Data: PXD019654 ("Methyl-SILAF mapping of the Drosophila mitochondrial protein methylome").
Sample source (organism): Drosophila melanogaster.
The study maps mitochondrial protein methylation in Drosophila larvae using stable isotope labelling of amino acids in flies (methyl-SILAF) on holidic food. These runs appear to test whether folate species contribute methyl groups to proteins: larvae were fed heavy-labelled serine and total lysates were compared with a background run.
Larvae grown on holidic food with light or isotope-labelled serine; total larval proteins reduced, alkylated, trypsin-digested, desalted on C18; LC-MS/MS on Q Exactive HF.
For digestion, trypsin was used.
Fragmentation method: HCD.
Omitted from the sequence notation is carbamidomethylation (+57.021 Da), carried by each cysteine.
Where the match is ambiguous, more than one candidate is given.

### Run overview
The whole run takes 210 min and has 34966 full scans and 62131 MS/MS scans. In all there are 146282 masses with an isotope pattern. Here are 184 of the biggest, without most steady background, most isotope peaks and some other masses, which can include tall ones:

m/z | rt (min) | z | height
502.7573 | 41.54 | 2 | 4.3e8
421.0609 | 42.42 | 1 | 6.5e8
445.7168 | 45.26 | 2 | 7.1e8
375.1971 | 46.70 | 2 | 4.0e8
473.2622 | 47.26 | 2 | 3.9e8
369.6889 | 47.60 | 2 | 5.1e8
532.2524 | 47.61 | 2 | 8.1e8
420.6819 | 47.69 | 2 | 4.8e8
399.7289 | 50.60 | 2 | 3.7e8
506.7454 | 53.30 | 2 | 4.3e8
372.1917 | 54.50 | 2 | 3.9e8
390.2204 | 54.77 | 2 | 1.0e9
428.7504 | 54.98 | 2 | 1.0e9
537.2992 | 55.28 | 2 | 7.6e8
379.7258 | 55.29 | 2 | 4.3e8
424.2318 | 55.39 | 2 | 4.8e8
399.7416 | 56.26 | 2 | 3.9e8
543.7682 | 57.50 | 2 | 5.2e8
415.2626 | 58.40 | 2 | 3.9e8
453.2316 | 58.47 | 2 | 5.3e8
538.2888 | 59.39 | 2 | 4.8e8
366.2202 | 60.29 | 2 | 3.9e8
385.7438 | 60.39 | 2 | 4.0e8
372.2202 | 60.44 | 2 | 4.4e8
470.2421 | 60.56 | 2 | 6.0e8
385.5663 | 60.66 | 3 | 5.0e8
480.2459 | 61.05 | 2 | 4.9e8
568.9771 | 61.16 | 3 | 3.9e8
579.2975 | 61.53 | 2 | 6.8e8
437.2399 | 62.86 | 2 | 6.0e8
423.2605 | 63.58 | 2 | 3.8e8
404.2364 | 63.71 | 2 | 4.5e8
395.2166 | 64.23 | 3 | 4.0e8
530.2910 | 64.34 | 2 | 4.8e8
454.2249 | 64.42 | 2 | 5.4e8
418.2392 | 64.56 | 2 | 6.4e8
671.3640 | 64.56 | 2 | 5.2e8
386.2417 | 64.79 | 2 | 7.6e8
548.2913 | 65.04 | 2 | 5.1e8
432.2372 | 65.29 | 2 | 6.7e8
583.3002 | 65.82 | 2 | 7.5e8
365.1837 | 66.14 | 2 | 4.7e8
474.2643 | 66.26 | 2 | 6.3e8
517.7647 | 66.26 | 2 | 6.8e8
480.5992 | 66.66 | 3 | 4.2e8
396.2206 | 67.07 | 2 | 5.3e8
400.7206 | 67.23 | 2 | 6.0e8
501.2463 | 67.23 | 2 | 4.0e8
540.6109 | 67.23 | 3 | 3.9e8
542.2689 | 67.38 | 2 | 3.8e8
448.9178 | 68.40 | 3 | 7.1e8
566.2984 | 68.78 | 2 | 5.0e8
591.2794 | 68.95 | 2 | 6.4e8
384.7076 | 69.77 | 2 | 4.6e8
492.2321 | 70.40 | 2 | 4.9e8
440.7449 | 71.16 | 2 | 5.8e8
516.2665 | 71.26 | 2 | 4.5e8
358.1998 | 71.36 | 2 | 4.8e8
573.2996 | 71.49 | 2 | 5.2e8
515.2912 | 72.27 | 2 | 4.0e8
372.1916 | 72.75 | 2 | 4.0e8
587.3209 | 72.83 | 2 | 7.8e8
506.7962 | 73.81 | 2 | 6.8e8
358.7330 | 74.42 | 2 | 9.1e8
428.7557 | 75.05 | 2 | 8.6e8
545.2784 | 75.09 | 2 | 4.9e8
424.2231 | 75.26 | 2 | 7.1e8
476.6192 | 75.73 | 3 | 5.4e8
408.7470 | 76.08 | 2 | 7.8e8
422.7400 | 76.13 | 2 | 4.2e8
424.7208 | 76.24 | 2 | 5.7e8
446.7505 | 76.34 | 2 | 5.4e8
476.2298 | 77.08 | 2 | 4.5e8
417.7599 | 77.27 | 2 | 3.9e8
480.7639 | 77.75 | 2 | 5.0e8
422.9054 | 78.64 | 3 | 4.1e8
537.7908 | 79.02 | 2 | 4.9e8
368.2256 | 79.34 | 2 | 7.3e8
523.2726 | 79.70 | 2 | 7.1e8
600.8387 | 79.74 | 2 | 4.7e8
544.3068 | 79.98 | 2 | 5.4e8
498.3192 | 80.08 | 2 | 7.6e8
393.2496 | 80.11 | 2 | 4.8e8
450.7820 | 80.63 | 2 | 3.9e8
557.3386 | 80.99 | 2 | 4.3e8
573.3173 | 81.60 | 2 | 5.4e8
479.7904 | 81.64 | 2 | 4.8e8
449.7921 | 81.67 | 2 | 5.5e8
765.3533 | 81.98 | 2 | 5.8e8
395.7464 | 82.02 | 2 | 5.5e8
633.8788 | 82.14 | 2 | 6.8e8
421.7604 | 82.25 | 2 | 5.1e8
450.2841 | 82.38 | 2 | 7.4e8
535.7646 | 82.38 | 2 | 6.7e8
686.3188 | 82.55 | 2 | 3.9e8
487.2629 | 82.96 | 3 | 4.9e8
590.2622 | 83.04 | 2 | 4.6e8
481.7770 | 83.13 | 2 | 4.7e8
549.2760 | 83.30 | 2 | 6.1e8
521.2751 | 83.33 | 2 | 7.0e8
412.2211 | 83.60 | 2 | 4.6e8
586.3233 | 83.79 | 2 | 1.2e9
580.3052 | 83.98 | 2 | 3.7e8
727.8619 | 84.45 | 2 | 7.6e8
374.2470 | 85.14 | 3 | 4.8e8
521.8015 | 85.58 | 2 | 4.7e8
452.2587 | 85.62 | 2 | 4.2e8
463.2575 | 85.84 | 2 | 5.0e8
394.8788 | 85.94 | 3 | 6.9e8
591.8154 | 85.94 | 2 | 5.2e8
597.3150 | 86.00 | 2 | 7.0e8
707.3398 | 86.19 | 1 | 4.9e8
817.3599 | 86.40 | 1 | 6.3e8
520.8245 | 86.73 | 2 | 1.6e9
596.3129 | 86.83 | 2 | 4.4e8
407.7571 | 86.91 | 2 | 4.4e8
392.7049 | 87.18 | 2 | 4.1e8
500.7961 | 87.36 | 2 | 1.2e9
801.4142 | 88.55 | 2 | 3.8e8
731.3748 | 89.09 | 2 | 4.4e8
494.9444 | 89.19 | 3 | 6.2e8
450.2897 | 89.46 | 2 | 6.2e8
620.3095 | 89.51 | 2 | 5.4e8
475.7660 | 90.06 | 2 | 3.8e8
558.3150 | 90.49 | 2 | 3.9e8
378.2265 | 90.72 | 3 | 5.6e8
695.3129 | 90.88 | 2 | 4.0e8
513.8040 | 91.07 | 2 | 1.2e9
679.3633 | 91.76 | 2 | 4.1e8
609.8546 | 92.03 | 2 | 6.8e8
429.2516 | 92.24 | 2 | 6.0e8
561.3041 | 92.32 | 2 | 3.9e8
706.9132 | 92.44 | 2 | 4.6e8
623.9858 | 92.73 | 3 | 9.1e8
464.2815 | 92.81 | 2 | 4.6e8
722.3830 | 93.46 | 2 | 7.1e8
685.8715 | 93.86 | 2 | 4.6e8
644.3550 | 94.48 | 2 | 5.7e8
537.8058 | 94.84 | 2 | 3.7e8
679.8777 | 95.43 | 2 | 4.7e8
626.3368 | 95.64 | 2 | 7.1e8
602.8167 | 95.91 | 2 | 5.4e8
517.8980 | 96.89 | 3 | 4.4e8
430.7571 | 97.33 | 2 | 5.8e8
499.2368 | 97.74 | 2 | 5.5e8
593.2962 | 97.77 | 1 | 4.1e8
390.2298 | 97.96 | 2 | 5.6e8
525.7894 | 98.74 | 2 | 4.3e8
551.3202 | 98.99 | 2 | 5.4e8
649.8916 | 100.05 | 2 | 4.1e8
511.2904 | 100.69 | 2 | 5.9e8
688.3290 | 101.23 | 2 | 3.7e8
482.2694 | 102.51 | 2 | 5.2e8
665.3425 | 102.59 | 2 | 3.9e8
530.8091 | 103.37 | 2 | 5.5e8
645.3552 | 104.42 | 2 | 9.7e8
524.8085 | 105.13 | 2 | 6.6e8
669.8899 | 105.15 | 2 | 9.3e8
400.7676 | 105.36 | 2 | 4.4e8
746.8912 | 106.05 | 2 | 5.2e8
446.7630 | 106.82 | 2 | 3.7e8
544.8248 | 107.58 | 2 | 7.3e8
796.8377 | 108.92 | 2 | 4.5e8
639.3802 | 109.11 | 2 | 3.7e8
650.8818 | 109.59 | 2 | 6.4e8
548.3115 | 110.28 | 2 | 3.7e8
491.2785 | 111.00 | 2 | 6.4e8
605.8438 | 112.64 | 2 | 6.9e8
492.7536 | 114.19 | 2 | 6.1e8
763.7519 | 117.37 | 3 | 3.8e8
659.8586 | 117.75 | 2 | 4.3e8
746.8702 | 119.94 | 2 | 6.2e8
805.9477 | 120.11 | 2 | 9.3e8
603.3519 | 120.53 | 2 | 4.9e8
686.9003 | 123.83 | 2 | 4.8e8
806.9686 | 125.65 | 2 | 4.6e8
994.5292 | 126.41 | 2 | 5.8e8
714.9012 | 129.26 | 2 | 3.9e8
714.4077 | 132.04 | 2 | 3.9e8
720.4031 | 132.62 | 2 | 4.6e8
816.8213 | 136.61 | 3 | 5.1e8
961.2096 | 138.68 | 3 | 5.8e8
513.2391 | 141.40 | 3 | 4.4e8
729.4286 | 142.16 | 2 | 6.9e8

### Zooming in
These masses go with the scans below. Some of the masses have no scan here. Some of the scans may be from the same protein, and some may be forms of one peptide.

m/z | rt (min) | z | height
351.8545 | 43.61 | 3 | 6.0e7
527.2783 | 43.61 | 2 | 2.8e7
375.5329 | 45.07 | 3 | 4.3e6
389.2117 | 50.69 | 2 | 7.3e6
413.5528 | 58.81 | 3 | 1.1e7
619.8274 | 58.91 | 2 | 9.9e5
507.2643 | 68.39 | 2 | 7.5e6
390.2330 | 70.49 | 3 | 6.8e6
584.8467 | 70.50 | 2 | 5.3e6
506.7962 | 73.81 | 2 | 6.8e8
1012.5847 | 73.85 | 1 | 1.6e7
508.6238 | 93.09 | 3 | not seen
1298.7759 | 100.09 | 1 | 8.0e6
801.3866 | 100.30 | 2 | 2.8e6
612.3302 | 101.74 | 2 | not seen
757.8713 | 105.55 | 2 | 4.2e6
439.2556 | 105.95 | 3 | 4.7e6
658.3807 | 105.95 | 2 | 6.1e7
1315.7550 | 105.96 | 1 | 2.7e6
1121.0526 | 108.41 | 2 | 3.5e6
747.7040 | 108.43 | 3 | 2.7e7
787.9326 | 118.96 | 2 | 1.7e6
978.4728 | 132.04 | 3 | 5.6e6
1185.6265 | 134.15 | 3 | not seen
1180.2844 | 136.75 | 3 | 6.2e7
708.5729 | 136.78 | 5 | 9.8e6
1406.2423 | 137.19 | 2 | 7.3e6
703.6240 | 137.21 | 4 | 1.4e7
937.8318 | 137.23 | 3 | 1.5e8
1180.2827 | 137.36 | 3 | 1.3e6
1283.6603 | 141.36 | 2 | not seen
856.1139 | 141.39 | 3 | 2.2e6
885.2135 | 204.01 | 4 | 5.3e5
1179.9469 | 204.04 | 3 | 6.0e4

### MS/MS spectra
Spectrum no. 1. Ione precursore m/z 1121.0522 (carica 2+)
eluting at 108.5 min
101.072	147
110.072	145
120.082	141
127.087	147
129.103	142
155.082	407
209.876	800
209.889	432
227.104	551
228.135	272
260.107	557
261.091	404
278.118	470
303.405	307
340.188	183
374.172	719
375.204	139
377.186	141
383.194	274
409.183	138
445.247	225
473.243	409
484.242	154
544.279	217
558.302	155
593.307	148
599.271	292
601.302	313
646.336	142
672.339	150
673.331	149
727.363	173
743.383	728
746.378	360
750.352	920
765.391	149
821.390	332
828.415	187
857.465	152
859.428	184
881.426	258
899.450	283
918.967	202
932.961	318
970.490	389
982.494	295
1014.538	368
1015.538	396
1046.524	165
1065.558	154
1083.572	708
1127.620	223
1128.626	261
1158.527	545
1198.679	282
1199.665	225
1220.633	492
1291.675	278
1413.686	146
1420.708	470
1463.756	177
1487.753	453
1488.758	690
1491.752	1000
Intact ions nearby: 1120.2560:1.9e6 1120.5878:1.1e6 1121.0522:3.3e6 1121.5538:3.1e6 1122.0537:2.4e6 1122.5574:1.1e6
Peaks accounted for:
ion	m/z
imm Q	101.07
imm H	110.07
imm F	120.08
a2	127.09
b2	155.08
int PE	227.10
int VQ	228.14
y2-H2O	260.11
y2-NH3	261.09
y2	278.12
int PEF	374.17
int FVQ	375.20
y3	377.19
b4	383.19
int HAEA	409.18
int PEFV	473.24
b5	484.24
b6	599.27
int PEFVQ	601.30
b13 2+	646.34
b7	727.36
b15 2+	746.38
y6	750.35
y7	821.39
b8	828.42
b17 2+	859.43
b9	899.45
b18 2+	932.96
b10	970.49
b19 2+	982.49
b20 2+	1046.52
b11-H2O	1065.56
b11	1083.57
y10	1158.53
b12	1220.63
b13	1291.68
y13	1413.69
b14	1420.71
a15	1463.76
b15	1491.75
Interpretation: GPIDTDKTAAIHAEAPEFVQM - 99%
From: ATP synthase subunit beta, mitochondrial (ATPsynbeta, Q05825)

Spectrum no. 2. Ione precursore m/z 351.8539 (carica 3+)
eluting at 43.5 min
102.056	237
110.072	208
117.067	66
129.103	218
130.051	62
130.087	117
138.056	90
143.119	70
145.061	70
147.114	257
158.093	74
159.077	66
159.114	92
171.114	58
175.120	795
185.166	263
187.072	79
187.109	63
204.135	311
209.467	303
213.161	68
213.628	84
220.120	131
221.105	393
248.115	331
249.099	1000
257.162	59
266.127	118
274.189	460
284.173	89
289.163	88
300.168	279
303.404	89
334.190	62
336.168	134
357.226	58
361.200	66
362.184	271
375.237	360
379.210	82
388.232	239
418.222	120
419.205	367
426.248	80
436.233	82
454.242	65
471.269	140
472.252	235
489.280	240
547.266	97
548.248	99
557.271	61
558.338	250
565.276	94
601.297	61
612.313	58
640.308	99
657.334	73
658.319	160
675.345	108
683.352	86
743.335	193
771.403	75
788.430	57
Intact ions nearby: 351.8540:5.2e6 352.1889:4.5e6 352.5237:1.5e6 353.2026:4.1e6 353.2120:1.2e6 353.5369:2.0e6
Peaks accounted for:
ion	m/z
imm E	102.06
imm H	110.07
int LG-CO	143.12
y1-NH3	158.09
int GE-CO	159.08
int LG	171.11
y1	175.12
int GE	187.07
b2-H2O	248.12
b2-NH3	249.10
y2-NH3	257.16
b2	266.13
y2	274.19
y3-H2O	357.23
b3-H2O	361.20
b3-NH3	362.18
y3	375.24
b3	379.21
b4-H2O	418.22
b4-NH3	419.21
b4	436.23
y8-H2O 2+	454.24
y4-H2O	471.27
y4-NH3	472.25
y4	489.28
b5-H2O	547.27
b5-NH3	548.25
b5	565.28
y5-NH3	601.30
y6-H2O	657.33
y6-NH3	658.32
y6	675.35
y7-NH3	771.40
y7	788.43
Interpretation: QHLGENTVR - 99%
From: ATP synthase subunit beta, mitochondrial (ATPsynbeta, Q05825)

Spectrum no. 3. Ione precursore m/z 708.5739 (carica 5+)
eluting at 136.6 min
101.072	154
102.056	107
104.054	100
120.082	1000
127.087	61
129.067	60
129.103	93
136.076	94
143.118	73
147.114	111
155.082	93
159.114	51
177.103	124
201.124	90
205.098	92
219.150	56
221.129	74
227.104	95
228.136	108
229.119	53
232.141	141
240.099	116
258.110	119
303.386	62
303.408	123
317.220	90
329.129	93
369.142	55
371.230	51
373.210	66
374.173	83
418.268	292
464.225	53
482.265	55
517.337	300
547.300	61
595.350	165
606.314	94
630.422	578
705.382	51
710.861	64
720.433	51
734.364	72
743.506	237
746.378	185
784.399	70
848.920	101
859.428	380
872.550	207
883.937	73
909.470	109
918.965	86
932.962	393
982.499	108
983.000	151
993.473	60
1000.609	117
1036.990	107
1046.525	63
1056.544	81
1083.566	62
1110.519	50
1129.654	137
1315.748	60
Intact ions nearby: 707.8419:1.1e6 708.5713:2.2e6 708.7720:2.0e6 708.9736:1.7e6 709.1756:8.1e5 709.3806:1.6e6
Peaks accounted for:
ion	m/z
imm Q	101.07
imm E	102.06
imm M	104.05
imm F	120.08
a2	127.09
y1-H2O	129.10
y1	147.11
b2	155.08
y3 2+	159.11
y4-NH3 2+	201.12
int PE	227.10
int VQ	228.14
int ID	229.12
int EQ-H2O	240.10
int EQ	258.11
y3	317.22
int LVTG	371.23
int PEF	374.17
y4	418.27
y5	517.34
y6	630.42
b14 2+	710.86
y7	743.51
b15 2+	746.38
b17 2+	859.43
y8	872.55
b18 2+	932.96
b19 2+	982.50
b19 2+ 13C	983.00
y9	1000.61
b20 2+	1046.53
b11	1083.57
y10	1129.65
y12	1315.75
Interpretation: GPIDTDKTAAIHAEAPEFVQMSVEQEILVTGIK picked at isotope +1 - 99%
From: ATP synthase subunit beta, mitochondrial (ATPsynbeta, Q05825)

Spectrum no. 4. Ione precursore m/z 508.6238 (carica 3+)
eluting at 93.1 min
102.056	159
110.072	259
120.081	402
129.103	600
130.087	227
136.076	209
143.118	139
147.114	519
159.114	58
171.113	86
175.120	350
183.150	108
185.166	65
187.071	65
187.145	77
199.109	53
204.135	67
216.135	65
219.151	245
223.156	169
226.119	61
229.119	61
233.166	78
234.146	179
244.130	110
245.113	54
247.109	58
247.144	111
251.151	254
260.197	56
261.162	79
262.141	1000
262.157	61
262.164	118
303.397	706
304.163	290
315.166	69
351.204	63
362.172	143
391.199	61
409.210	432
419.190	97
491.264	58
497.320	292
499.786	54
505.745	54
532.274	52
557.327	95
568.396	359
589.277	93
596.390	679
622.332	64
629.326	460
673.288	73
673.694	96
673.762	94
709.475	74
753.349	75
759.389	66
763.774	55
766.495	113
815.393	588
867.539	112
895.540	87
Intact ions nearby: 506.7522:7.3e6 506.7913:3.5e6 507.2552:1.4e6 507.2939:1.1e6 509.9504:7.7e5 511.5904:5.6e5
Peaks accounted for:
ion	m/z
imm E	102.06
y1	175.12
y2	304.16
y5 2+	315.17
y3	419.19
b4	497.32
y4	532.27
a5	568.40
b5	596.39
y5	629.33
b6	709.48
b7	766.50
y7	815.39
a8	867.54
b8	895.54
Interpretation: RIINVIGEPIDER - 99%
From: ATP synthase subunit beta, mitochondrial (ATPsynbeta, Q05825)

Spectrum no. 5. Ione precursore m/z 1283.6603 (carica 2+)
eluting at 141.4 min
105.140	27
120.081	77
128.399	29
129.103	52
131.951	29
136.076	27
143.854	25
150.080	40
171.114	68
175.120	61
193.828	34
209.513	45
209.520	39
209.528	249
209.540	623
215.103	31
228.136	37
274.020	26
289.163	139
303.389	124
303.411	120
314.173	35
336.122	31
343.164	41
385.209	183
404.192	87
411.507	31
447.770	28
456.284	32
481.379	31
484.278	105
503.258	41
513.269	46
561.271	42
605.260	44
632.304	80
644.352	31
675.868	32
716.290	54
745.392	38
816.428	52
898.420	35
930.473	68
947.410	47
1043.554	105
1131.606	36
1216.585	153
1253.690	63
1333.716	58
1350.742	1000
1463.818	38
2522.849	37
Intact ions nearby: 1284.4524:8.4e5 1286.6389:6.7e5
Peaks accounted for:
ion	m/z
imm F	120.08
b2	171.11
y1	175.12
int VD	215.10
int VQ	228.14
y2	289.16
int VVD	314.17
int DVQ	343.16
b4	385.21
y3	404.19
a5	456.28
b5	484.28
y4	503.26
y5	632.30
y12 2+	675.87
y6	745.39
y7	816.43
y8	930.47
y9	1043.55
b11	1216.59
y11	1253.69
y12-NH3	1333.72
y12	1350.74
y13	1463.82
Interpretation: AVVDVQFDDNLPPILNALEVDNR - 99%
From: ATP synthase subunit beta, mitochondrial (ATPsynbeta, Q05825)

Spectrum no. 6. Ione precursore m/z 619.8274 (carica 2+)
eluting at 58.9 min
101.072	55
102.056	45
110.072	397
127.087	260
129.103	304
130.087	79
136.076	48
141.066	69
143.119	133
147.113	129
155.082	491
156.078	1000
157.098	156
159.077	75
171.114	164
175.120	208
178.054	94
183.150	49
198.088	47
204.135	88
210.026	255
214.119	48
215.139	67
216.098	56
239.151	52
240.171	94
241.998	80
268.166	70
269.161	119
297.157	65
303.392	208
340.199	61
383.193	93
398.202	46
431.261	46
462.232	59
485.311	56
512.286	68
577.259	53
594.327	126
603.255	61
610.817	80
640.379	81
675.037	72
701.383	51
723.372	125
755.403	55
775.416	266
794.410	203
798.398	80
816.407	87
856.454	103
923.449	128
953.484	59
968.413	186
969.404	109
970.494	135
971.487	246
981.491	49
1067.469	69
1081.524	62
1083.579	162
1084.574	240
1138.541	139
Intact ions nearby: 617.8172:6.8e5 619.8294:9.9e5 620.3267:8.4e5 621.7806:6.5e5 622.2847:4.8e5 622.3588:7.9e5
Against scan 1, the neutral mass is about 1002.45 Da lighter. The peaks in common include that scan's b2, b4, b10 and b11. Shifted by that mass: scan 1's y10 to 156.08 (y1 here).
Peaks accounted for:
ion	m/z
imm H	110.07
a2	127.09
b2	155.08
y1	156.08
a3	240.17
b3	268.17
y2	269.16
y3	340.20
b4	383.19
y5	512.29
precursor-H2O 2+	610.82
y6	640.38
y7	755.40
y8	856.45
y9-H2O	953.48
b10	970.49
y9	971.49
b11	1083.58
y10	1084.57
Interpretation: GPIDTDKTAAIH - 99%
From: ATP synthase subunit beta, mitochondrial (ATPsynbeta, Q05825)

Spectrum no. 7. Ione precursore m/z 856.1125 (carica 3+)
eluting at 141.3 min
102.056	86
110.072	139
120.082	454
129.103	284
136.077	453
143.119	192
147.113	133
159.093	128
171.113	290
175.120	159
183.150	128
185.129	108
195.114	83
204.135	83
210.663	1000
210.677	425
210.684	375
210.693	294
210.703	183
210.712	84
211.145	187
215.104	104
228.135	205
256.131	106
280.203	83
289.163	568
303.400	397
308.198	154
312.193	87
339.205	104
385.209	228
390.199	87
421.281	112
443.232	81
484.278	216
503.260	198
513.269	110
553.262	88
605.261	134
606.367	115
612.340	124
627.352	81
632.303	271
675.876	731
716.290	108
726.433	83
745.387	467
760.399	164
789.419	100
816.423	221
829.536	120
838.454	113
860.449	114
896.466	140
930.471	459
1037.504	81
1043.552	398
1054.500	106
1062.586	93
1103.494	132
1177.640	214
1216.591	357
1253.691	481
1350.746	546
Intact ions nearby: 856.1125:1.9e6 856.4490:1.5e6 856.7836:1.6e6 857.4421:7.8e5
Same neutral mass as scan 5, at another charge and at about the same time. Shared peaks include scan 5's y5, y6, y7, y8, y9, y11, y12 and y12 2+.
Peaks accounted for:
ion	m/z
imm E	102.06
imm F	120.08
a2	143.12
b2	171.11
y1	175.12
int LP-CO	183.15
int AL	185.13
int PP	195.11
int LP	211.15
int VD	215.10
int VQ	228.14
y2	289.16
int LPP	308.20
b4	385.21
int LPPI	421.28
b5	484.28
y4	503.26
int PPILNA	606.37
b6	612.34
y11 2+	627.35
y5	632.30
y12 2+	675.88
y6	745.39
y7	816.42
y8	930.47
y9	1043.55
b11	1216.59
y11	1253.69
y12	1350.75
Interpretation: AVVDVQFDDNLPPILNALEVDNR - 99%
From: ATP synthase subunit beta, mitochondrial (ATPsynbeta, Q05825)

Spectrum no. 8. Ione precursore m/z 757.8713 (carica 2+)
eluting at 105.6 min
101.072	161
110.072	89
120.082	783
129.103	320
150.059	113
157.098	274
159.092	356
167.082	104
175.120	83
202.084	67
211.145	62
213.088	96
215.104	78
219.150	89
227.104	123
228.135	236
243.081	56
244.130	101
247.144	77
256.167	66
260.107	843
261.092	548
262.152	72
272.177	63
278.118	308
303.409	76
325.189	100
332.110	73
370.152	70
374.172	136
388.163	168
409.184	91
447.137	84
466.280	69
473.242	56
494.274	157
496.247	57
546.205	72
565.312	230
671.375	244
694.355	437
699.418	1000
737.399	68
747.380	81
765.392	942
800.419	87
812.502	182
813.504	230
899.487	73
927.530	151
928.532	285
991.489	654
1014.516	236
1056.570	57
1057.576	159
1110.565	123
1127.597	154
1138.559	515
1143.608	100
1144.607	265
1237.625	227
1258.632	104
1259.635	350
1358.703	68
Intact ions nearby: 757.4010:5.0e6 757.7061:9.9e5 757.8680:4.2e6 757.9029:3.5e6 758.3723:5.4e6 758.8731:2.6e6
Against scan 1, the neutral mass is about 726.36 Da lighter. Recurring here: scan 1's y2. Shifted by that mass: that scan's b10 to 244.13 (b3 here), b12 to 494.27 (b5 here), b13 to 565.31 (b6 here), b14 to 694.36 (b7 here), b15 to 765.39 (b8 here).
Peaks accounted for:
ion	m/z
imm Q	101.07
imm H	110.07
imm F	120.08
y1	150.06
b3	244.13
int AAI	256.17
y2-H2O	260.11
y2-NH3	261.09
y2	278.12
int PEF	374.17
int HAEA	409.18
a5	466.28
int PEFV	473.24
b5	494.27
b10 2+	496.25
b6	565.31
b7	694.36
a8	737.40
b8-H2O	747.38
b8	765.39
b10	991.49
a11	1110.57
b11	1138.56
b12	1237.63
Interpretation: TAAIHAEAPEFVQM - 99%
From: ATP synthase subunit beta, mitochondrial (ATPsynbeta, Q05825)

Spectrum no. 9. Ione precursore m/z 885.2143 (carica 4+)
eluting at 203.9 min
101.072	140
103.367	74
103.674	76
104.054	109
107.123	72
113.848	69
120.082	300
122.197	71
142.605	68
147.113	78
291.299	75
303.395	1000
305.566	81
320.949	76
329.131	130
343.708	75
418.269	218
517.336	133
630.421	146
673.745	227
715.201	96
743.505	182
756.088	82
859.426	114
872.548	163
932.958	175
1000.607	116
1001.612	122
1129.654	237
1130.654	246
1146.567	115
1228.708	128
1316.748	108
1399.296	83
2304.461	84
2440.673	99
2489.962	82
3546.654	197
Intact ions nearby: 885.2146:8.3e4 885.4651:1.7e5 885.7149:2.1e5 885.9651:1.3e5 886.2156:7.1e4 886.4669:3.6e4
Peaks accounted for:
ion	m/z
imm Q	101.07
imm M	104.05
imm F	120.08
y1	147.11
y4	418.27
y5	517.34
y6	630.42
y7	743.51
b17 2+	859.43
y8	872.55
b18 2+	932.96
y9	1000.61
y9 13C	1001.61
y10	1129.65
y10 13C	1130.65
y11	1228.71
Interpretation: GPIDTDKTAAIHAEAPEFVQMSVEQEILVTGIK - 90%
From: ATP synthase subunit beta, mitochondrial (ATPsynbeta, Q05825)

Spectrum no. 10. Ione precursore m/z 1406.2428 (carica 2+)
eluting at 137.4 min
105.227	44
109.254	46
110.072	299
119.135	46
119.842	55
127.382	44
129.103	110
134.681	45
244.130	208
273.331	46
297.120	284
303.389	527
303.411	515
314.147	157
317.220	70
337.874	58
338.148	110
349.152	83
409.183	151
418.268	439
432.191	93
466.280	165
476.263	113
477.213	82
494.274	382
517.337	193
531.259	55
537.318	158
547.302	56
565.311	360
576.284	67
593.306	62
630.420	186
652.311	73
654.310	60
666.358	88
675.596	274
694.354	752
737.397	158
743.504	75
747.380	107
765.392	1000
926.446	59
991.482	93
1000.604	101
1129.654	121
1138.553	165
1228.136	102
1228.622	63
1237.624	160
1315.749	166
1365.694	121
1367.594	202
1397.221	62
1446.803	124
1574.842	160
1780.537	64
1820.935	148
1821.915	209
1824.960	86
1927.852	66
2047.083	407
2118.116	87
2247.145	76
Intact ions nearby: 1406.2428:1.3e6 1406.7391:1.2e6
Against scan 9, this peptide measures about 726.36 Da lighter. The peaks in common include that scan's y4, y5, y6, y7, y9 and y10.
Peaks accounted for:
ion	m/z
imm H	110.07
y1-H2O	129.10
b3	244.13
y3	317.22
int HAE	338.15
int HAEA	409.18
y4	418.27
a5	466.28
b5-H2O	476.26
b5	494.27
y5	517.34
a6	537.32
b6-H2O	547.30
b6	565.31
y6	630.42
a7	666.36
b7	694.35
a8	737.40
y7	743.50
b8-H2O	747.38
b8	765.39
b10	991.48
y9	1000.60
y10	1129.65
b11	1138.55
y22 2+	1228.14
b12	1237.62
y12	1315.75
b13	1365.69
precursor-H2O 2+	1397.22
y13	1446.80
y14	1574.84
y18	2047.08
y19	2118.12
y20	2247.15
Interpretation: TAAIHAEAPEFVQMSVEQEILVTGIK - 99%
From: ATP synthase subunit beta, mitochondrial (ATPsynbeta, Q05825)

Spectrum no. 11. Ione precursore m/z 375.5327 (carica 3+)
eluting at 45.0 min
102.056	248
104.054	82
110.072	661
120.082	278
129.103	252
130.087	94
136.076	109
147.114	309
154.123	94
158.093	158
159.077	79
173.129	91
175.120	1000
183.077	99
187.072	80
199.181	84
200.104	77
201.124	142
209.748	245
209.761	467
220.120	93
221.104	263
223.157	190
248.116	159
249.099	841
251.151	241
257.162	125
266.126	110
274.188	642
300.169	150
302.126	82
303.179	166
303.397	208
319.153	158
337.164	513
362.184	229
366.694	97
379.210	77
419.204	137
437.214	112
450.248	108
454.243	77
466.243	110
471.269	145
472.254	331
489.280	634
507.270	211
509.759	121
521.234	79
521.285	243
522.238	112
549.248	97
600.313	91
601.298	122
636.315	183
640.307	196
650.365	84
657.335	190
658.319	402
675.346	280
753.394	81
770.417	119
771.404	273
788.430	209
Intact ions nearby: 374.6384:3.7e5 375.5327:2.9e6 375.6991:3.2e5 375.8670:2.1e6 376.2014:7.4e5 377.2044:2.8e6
Against scan 2, the neutral mass is about 71.04 Da heavier. Recurring here: scan 2's y1, y2, y4, y6 and y7. Shifted by that mass: scan 2's b2 to 337.16 (b3 here), b3 to 450.25 (b4 here), b4 to 507.27 (b5 here), b5 to 636.32 (b6 here).
Peaks accounted for:
ion	m/z
imm E	102.06
imm H	110.07
y1-NH3	158.09
int GE-CO	159.08
int TV-CO	173.13
y1	175.12
b2-NH3	183.08
int GE	187.07
b2	200.10
int TV	201.12
int HL-CO	223.16
int HL	251.15
y2-NH3	257.16
int QH	266.13
y2	274.19
b3-H2O	319.15
b3	337.16
int QHL	379.21
int HLGE	437.21
b4	450.25
y8-H2O 2+	454.24
y4-H2O	471.27
y4-NH3	472.25
y4	489.28
b5	507.27
y5-H2O	600.31
y5-NH3	601.30
b6	636.32
y6-H2O	657.34
y6-NH3	658.32
y6	675.35
y7-H2O	770.42
y7-NH3	771.40
y7	788.43
Interpretation: AQHLGENTVR - 99%
From: ATP synthase subunit beta, mitochondrial (ATPsynbeta, Q05825)

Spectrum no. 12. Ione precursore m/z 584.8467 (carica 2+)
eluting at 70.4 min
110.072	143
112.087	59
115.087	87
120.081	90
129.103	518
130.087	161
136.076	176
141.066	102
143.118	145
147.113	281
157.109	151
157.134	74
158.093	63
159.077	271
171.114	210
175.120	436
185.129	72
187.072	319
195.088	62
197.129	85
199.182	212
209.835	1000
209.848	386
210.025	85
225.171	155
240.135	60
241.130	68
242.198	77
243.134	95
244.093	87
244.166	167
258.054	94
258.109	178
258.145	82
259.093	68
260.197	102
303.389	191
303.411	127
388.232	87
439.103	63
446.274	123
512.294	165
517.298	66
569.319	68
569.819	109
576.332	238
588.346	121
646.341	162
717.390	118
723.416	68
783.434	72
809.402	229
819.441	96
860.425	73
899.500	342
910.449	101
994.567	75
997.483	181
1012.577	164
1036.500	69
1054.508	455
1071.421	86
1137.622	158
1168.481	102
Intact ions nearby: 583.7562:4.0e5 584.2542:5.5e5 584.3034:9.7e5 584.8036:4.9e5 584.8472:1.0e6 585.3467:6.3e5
Peaks accounted for:
ion	m/z
imm R-NH3	112.09
y1-H2O	157.11
y1-NH3	158.09
y1	175.12
a2	242.20
y4	446.27
precursor-NH3 2+	576.33
y6	646.34
b7	723.42
y9	899.50
b10	994.57
y10	1012.58
Interpretation: RIPVGAETLGR - 99%
From: ATP synthase subunit beta, mitochondrial (ATPsynbeta, Q05825)

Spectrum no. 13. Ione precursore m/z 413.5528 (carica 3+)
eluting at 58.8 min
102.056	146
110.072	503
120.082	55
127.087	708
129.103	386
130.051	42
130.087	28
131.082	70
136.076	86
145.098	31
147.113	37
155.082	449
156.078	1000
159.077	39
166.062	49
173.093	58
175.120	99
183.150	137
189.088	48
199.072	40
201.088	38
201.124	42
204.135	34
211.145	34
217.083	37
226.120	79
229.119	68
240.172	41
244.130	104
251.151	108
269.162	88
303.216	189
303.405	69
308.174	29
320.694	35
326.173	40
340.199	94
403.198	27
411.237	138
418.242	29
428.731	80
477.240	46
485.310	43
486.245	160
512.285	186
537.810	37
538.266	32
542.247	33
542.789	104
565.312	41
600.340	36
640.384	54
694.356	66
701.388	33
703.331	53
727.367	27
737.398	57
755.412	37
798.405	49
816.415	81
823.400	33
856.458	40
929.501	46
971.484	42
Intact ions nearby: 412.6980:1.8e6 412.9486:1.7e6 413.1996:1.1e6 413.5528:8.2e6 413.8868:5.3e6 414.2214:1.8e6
The same neutral mass as scan 6, in a different charge state and at about the same time. Shared peaks include scan 6's y1, y2, y3, y5, y6, y7, y8 and y9.
Peaks accounted for:
ion	m/z
imm H	110.07
a2	127.09
int TA-CO	145.10
b2	155.08
y1	156.08
int TA	173.09
int PI-CO	183.15
int DT-CO	189.09
int DT-H2O	199.07
int ID-CO	201.12
int PI	211.15
int DT	217.08
int ID	229.12
a3	240.17
int DK	244.13
y2-H2O	251.15
y2	269.16
y6 2+	320.69
int PID	326.17
y3	340.20
y4	411.24
y8 2+	428.73
y9 2+	486.25
y5	512.29
int PIDTD	542.25
y10 2+	542.79
y6	640.38
b7	727.37
y7-H2O	737.40
y7	755.41
y8	856.46
y9	971.48
Interpretation: GPIDTDKTAAIH - 99%
From: ATP synthase subunit beta, mitochondrial (ATPsynbeta, Q05825)

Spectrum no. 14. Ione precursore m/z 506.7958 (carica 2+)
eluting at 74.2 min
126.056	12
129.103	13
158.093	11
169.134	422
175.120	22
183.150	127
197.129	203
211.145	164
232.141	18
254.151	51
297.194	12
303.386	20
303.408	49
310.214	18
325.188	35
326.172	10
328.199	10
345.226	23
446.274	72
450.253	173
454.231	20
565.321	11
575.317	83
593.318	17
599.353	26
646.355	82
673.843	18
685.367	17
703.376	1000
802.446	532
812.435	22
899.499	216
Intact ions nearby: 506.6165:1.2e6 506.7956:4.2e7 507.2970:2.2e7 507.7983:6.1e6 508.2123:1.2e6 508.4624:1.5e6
Relative to scan 12, the neutral mass is about 156.10 Da lighter. The peaks in common include scan 12's y1, y4, y6 and y9.
Peaks accounted for:
ion	m/z
y1-NH3	158.09
int PV-CO	169.13
y1	175.12
a2	183.15
int PV	197.13
b2	211.15
y2	232.14
int PVG	254.15
b3	310.21
int PVGA	325.19
y3-NH3	328.20
y3	345.23
y4	446.27
y9 2+	450.25
int PVGAE	454.23
y5	575.32
y6	646.36
y7-H2O	685.37
y7	703.38
y8	802.45
y9	899.50
Interpretation: IPVGAETLGR - 99%
From: ATP synthase subunit beta, mitochondrial (ATPsynbeta, Q05825)

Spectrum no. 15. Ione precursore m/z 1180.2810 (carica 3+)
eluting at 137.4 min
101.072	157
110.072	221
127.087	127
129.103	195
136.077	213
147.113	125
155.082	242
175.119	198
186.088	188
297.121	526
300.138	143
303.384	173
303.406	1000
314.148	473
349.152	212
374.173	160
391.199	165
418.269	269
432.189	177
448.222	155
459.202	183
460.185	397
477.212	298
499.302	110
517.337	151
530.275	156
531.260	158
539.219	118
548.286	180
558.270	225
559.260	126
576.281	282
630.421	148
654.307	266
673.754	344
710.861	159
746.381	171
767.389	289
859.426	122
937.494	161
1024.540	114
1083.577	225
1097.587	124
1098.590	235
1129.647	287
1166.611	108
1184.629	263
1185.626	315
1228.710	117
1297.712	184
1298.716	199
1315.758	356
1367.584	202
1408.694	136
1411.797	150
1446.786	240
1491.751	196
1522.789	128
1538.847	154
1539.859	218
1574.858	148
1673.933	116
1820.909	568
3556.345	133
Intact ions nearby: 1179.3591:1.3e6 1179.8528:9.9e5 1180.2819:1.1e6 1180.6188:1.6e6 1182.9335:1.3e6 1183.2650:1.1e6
Peaks accounted for:
ion	m/z
imm Q	101.07
imm H	110.07
a2	127.09
y1-H2O	129.10
y1	147.11
b2	155.08
int PEF	374.17
y4	418.27
y5	517.34
y6	630.42
b14 2+	710.86
b15 2+	746.38
b17 2+	859.43
b11	1083.58
y10	1129.65
y11	1228.71
y12-NH3	1298.72
y12	1315.76
y13	1446.79
b15	1491.75
y14	1574.86
y15	1673.93
Interpretation: GPIDTDKTAAIHAEAPEFVQMSVEQEILVTGIK picked at isotope +1 - 90%
From: ATP synthase subunit beta, mitochondrial (ATPsynbeta, Q05825)

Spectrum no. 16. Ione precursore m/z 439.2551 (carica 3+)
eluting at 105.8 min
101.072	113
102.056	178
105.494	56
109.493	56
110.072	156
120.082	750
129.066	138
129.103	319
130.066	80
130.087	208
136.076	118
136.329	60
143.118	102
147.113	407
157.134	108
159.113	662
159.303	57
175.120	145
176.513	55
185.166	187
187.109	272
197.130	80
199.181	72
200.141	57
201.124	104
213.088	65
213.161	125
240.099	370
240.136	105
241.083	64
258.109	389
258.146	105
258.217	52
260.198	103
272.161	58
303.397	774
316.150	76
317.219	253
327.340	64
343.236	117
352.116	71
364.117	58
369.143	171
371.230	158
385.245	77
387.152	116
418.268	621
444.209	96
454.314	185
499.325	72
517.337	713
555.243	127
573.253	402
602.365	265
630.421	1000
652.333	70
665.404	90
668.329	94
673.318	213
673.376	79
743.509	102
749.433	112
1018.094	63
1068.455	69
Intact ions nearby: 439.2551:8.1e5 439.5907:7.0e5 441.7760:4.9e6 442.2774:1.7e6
Relative to scan 10, this peptide measures about 1495.73 Da lighter. The peaks in common include scan 10's y3, y4, y5, y6 and y7.
Peaks accounted for:
ion	m/z
imm Q	101.07
imm E	102.06
y1-H2O	129.10
y1-NH3	130.09
y1	147.11
y3 2+	159.11
int LV-CO	185.17
b2	187.11
y4-NH3 2+	201.12
int LV	213.16
int EQ-H2O	240.10
int VTG-H2O	240.14
int EQ	258.11
int VTG	258.15
y2	260.20
int TGI	272.16
b3	316.15
y3	317.22
int EQE-H2O	369.14
int LVTG	371.23
int EQE	387.15
y4	418.27
b4	444.21
y5-H2O	499.33
y5	517.34
b5-H2O	555.24
b5	573.25
y6	630.42
b6-H2O	668.33
y7	743.51
Interpretation: SVEQEILVTGIK - 99%
From: ATP synthase subunit beta, mitochondrial (ATPsynbeta, Q05825)

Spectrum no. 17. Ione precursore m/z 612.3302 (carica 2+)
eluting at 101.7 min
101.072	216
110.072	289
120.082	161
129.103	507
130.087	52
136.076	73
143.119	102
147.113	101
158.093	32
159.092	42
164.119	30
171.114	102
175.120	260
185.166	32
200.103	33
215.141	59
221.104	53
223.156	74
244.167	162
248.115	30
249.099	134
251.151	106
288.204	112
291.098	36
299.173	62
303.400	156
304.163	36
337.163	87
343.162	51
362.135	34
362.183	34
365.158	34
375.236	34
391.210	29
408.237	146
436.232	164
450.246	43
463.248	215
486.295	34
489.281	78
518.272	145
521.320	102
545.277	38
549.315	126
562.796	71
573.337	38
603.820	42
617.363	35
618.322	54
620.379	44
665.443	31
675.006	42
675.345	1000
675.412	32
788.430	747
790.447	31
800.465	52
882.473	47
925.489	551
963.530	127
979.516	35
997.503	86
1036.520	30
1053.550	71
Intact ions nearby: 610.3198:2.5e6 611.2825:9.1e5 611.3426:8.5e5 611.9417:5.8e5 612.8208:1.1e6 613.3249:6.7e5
Compared with scan 11, this peptide measures about 99.07 Da heavier. The peaks in common include that scan's y1, y4, y6 and y7. Shifted by that mass: scan 11's b2 to 299.17 (b3 here), b3 to 436.23 (b4 here), b4 to 549.32 (b5 here).
Peaks accounted for:
ion	m/z
imm Q	101.07
imm H	110.07
a2	143.12
y1-NH3	158.09
b2	171.11
y1	175.12
int AQ	200.10
int HL-CO	223.16
int HL	251.15
b3	299.17
int AQH	337.16
y3	375.24
a4	408.24
b4	436.23
int AQHL	450.25
y8 2+	463.25
y4	489.28
y9-H2O 2+	518.27
a5	521.32
b5	549.32
y10 2+	562.80
precursor-NH3 2+	603.82
y5	618.32
y6	675.35
y7	788.43
y8	925.49
y9-NH3	1036.52
y9	1053.55
Interpretation: VAQHLGENTVR - 99%
From: ATP synthase subunit beta, mitochondrial (ATPsynbeta, Q05825)

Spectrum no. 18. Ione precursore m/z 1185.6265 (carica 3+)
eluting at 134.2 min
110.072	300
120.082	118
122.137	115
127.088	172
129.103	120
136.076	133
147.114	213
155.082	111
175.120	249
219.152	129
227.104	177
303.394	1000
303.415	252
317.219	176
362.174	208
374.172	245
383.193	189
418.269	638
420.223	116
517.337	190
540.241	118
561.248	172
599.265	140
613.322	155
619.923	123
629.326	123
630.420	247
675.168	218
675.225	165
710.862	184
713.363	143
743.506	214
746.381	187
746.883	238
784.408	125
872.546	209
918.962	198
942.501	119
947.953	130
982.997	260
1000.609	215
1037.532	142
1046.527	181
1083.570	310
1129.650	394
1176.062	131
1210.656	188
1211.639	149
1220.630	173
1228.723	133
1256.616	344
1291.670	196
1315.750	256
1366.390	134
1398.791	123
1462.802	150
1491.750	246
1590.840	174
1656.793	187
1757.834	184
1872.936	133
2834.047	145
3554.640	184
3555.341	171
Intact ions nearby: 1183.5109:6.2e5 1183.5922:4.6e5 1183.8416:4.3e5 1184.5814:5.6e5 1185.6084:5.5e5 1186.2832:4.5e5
Peaks accounted for:
ion	m/z
imm H	110.07
imm F	120.08
a2	127.09
y1-H2O	129.10
y1	147.11
b2	155.08
int PE	227.10
y3	317.22
int PEF	374.17
b4	383.19
y4	418.27
y5	517.34
b6	599.27
y6	630.42
b14 2+	710.86
y7	743.51
b15 2+	746.38
b15 2+ 13C	746.88
y8	872.55
y9	1000.61
b20-H2O 2+	1037.53
b20 2+	1046.53
b11	1083.57
y10	1129.65
b12	1220.63
y11	1228.72
b13	1291.67
y12	1315.75
y13-CH4SO	1398.79
y13	1462.80
b15	1491.75
y14	1590.84
Interpretation: GPIDTDKTAAIHAEAPEFVQM[Oxidation]SVEQEILVTGIK picked at isotope +1 - 90%
From: ATP synthase subunit beta, mitochondrial (ATPsynbeta, Q05825)

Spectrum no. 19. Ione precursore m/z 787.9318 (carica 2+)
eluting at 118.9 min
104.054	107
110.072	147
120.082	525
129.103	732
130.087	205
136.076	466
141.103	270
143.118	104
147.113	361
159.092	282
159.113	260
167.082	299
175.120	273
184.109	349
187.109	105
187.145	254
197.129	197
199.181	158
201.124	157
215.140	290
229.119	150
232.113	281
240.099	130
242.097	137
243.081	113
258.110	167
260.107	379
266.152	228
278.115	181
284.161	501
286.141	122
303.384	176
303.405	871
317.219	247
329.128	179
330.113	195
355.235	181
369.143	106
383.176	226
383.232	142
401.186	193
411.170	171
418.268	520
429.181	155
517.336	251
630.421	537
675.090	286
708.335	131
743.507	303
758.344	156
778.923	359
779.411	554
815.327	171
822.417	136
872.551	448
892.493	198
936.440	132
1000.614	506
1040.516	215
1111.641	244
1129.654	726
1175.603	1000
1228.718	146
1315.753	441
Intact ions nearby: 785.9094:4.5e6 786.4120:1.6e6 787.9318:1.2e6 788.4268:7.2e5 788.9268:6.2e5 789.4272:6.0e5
Against scan 16, this peptide measures about 259.11 Da heavier. Shared peaks include that scan's y1, y3, y4, y5, y6 and y7.
Peaks accounted for:
ion	m/z
imm M	104.05
y1-H2O	129.10
y1-NH3	130.09
y1	147.11
int SV-CO	159.11
int SV	187.11
int VT	201.12
int VE	229.12
a2	232.11
int EQ-H2O	240.10
b2-H2O	242.10
b2-NH3	243.08
int EQ	258.11
b2	260.11
y3	317.22
b3-H2O	329.13
b3-NH3	330.11
y4	418.27
b4-NH3	429.18
y5	517.34
y6	630.42
y7	743.51
precursor-H2O 2+	778.92
precursor-NH3 2+	779.41
b7-NH3	815.33
y8	872.55
y9	1000.61
b9-H2O	1040.52
y10-H2O	1111.64
y10	1129.65
y11	1228.72
y12	1315.75
Interpretation: QMSVEQEILVTGIK - 99%
From: ATP synthase subunit beta, mitochondrial (ATPsynbeta, Q05825)

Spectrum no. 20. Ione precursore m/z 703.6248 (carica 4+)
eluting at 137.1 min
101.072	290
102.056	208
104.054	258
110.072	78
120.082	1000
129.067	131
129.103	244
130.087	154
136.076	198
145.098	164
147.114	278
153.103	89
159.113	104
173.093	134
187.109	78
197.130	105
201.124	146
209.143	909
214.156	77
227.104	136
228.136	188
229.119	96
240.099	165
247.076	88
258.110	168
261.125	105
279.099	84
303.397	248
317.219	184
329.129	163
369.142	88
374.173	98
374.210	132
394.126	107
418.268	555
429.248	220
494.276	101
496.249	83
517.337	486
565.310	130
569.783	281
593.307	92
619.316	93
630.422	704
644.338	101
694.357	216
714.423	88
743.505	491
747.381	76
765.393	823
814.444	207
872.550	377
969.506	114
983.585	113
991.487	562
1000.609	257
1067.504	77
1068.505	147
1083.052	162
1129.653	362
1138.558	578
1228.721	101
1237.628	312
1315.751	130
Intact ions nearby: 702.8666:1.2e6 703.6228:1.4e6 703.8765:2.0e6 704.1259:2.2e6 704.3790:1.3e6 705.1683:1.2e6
The same neutral mass as scan 10, in a different charge state and at about the same time. The peaks in common include scan 10's y3, y4, y5, y6, y7, y9, y10 and y12.
Peaks accounted for:
ion	m/z
imm Q	101.07
imm E	102.06
imm M	104.05
imm H	110.07
imm F	120.08
y1-H2O	129.10
y1-NH3	130.09
a2	145.10
y1	147.11
y3 2+	159.11
b2	173.09
int SV	187.11
y4-NH3 2+	201.12
int PE	227.10
int VQ	228.14
int VE	229.12
int EQ-H2O	240.10
int EQ	258.11
y3	317.22
int PEF	374.17
y4	418.27
b5	494.28
b10 2+	496.25
y5	517.34
b6	565.31
b11 2+	569.78
b12 2+	619.32
y6	630.42
b7	694.36
y7	743.51
b8-H2O	747.38
b8	765.39
y8	872.55
y9-NH3	983.59
b10	991.49
y9	1000.61
y10	1129.65
b11	1138.56
y11	1228.72
b12	1237.63
y12	1315.75
Interpretation: TAAIHAEAPEFVQMSVEQEILVTGIK - 99%
From: ATP synthase subunit beta, mitochondrial (ATPsynbeta, Q05825)
Further peaks fit a co-eluting peptide: EGWLAEHMLILGITNPQGK (3+), giving y4 429.25, y6 644.34, y8 814.44, b9 1067.50

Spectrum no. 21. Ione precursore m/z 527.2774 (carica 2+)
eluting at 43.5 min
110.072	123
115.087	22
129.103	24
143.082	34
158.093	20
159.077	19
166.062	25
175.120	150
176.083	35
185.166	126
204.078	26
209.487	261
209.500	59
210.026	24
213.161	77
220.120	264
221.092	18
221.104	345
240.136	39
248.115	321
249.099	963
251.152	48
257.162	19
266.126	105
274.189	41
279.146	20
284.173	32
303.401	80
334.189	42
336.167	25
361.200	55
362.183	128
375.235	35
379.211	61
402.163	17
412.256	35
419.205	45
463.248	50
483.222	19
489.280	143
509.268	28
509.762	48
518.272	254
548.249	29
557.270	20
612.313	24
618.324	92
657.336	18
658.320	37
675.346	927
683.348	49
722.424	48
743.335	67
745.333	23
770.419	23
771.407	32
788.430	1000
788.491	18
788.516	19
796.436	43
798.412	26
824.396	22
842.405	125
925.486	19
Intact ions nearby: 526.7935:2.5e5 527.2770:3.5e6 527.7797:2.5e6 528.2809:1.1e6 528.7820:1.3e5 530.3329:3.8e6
The same neutral mass as scan 2, at another charge and at about the same time. Shared peaks include that scan's b2, b3, y1, y2, y3, y4, y6 and y7.
Peaks accounted for:
ion	m/z
imm H	110.07
y1-NH3	158.09
y1	175.12
b2-H2O	248.12
b2-NH3	249.10
int HL	251.15
y2-NH3	257.16
b2	266.13
y2	274.19
b3-H2O	361.20
b3-NH3	362.18
y3	375.24
b3	379.21
int GENT	402.16
b4-NH3	419.21
y8 2+	463.25
y4	489.28
precursor-H2O 2+	518.27
b5-NH3	548.25
y5	618.32
y6-H2O	657.34
y6-NH3	658.32
y6	675.35
y7-H2O	770.42
y7-NH3	771.41
y7	788.43
y8	925.49
Interpretation: QHLGENTVR - 99%
From: ATP synthase subunit beta, mitochondrial (ATPsynbeta, Q05825)

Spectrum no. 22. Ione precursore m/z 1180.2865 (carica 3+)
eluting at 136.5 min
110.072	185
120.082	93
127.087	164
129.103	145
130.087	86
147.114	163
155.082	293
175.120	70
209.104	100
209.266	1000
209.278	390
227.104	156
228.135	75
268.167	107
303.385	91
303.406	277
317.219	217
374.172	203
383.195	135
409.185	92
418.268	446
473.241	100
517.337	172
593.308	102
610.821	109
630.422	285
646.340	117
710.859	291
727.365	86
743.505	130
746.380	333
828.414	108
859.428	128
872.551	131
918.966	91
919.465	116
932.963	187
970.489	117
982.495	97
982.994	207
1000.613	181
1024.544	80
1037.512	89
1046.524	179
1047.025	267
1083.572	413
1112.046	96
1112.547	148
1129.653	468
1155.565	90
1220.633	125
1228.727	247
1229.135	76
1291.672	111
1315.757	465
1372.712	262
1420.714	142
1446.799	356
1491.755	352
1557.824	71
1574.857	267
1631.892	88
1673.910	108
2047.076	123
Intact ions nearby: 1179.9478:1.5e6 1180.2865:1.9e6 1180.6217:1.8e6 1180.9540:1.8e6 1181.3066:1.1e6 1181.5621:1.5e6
Peaks accounted for:
ion	m/z
imm H	110.07
imm F	120.08
a2	127.09
y1-H2O	129.10
y1-NH3	130.09
y1	147.11
b2	155.08
int HA	209.10
int PE	227.10
int VQ	228.14
b3	268.17
y3	317.22
int PEF	374.17
b4	383.20
int HAEA	409.19
y4	418.27
int PEFV	473.24
y5	517.34
b12 2+	610.82
y6	630.42
b13 2+	646.34
b14 2+	710.86
b7	727.37
y7	743.51
b15 2+	746.38
b8	828.41
b17 2+	859.43
y8	872.55
b18 2+	932.96
b10	970.49
b19 2+	982.50
b19 2+ 13C	982.99
y9	1000.61
b20-H2O 2+	1037.51
b20 2+	1046.52
b20 2+ 13C	1047.03
b11	1083.57
b21 2+	1112.05
b21 2+ 13C	1112.55
y10	1129.65
b22 2+	1155.57
b12	1220.63
y11	1228.73
b13	1291.67
y12	1315.76
b14	1420.71
y13	1446.80
b15	1491.76
y14-NH3	1557.82
y14	1574.86
y15	1673.91
y18	2047.08
Interpretation: GPIDTDKTAAIHAEAPEFVQMSVEQEILVTGIK picked at isotope +1 - 99%
From: ATP synthase subunit beta, mitochondrial (ATPsynbeta, Q05825)

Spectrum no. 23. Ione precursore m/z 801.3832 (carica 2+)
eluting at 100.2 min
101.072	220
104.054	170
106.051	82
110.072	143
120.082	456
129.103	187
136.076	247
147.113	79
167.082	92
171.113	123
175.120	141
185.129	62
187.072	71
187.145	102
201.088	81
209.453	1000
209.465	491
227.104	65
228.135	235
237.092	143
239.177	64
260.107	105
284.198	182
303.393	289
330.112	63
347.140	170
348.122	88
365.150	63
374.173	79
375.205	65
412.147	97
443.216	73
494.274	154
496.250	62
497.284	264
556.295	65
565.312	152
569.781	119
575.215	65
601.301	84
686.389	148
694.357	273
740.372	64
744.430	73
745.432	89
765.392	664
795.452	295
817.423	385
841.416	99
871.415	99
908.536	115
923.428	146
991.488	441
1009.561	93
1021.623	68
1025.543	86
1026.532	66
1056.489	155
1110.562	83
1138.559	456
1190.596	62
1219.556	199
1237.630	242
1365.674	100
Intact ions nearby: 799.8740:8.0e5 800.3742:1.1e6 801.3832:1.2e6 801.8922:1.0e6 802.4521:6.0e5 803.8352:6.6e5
Relative to scan 8, this peptide measures about 87.02 Da heavier. Recurring here: scan 8's b5, b6, b7, b8, b10, b10 2+, b11 and b12. Shifted by that mass: that scan's y2 to 365.15 (y3 here).
Peaks accounted for:
ion	m/z
imm Q	101.07
imm M	104.05
y1	106.05
imm H	110.07
imm F	120.08
y2	237.09
y3-H2O	347.14
y3-NH3	348.12
y3	365.15
int PEF	374.17
int FVQ	375.21
b5	494.27
b10 2+	496.25
b6	565.31
b11 2+	569.78
int PEFVQ	601.30
b7	694.36
b8	765.39
b10	991.49
a11	1110.56
b11	1138.56
b12	1237.63
b13	1365.67
Interpretation: TAAIHAEAPEFVQMS - 90%
From: ATP synthase subunit beta, mitochondrial (ATPsynbeta, Q05825)

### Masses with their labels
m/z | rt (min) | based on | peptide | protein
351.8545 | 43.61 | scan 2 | QHLGENTVR | ATPsynbeta
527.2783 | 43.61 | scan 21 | QHLGENTVR | ATPsynbeta
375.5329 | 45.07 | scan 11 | AQHLGENTVR | ATPsynbeta
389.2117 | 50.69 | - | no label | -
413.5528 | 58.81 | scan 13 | GPIDTDKTAAIH | ATPsynbeta
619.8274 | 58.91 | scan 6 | GPIDTDKTAAIH | ATPsynbeta
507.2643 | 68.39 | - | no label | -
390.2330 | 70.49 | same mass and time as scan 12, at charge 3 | RIPVGAETLGR | ATPsynbeta
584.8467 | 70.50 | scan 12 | RIPVGAETLGR | ATPsynbeta
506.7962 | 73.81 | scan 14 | IPVGAETLGR | ATPsynbeta
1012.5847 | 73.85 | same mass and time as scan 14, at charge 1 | IPVGAETLGR | ATPsynbeta
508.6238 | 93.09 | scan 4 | RIINVIGEPIDER | ATPsynbeta
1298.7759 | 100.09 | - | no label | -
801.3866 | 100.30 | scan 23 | TAAIHAEAPEFVQMS | ATPsynbeta
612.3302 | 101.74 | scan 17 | VAQHLGENTVR | ATPsynbeta
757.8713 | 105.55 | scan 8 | TAAIHAEAPEFVQM | ATPsynbeta
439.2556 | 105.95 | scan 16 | SVEQEILVTGIK | ATPsynbeta
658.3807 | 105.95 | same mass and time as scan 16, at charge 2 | SVEQEILVTGIK | ATPsynbeta
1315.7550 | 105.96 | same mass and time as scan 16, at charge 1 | SVEQEILVTGIK | ATPsynbeta
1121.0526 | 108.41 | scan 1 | GPIDTDKTAAIHAEAPEFVQM | ATPsynbeta
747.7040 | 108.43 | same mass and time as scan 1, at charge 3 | GPIDTDKTAAIHAEAPEFVQM | ATPsynbeta
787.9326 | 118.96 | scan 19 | QMSVEQEILVTGIK | ATPsynbeta
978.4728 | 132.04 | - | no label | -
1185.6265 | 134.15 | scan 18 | GPIDTDKTAAIHAEAPEFVQM[Oxidation]SVEQEILVTGIK picked at isotope +1 | ATPsynbeta
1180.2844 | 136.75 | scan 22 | GPIDTDKTAAIHAEAPEFVQMSVEQEILVTGIK picked at isotope +1 | ATPsynbeta
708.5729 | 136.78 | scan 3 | GPIDTDKTAAIHAEAPEFVQMSVEQEILVTGIK picked at isotope +1 | ATPsynbeta
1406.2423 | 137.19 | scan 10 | TAAIHAEAPEFVQMSVEQEILVTGIK | ATPsynbeta
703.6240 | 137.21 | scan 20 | TAAIHAEAPEFVQMSVEQEILVTGIK | ATPsynbeta
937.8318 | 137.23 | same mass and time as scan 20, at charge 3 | TAAIHAEAPEFVQMSVEQEILVTGIK | ATPsynbeta
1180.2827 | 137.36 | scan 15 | GPIDTDKTAAIHAEAPEFVQMSVEQEILVTGIK picked at isotope +1 | ATPsynbeta
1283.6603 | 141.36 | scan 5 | AVVDVQFDDNLPPILNALEVDNR | ATPsynbeta
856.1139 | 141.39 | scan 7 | AVVDVQFDDNLPPILNALEVDNR | ATPsynbeta
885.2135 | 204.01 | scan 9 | GPIDTDKTAAIHAEAPEFVQMSVEQEILVTGIK | ATPsynbeta
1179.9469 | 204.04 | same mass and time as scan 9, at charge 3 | GPIDTDKTAAIHAEAPEFVQMSVEQEILVTGIK | ATPsynbeta

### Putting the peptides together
- Scans 1, 2, 3, 4, 5, 6, 7, 8, 9, 10, 11, 12, 13, 14, 15, 16, 17, 18, 19, 20, 21, 22 and 23: 15 peptides of ATP synthase subunit beta, mitochondrial (ATPsynbeta, Q05825). These scans cover residues 46-68, 76-86 and 110-165 of its 505 residues.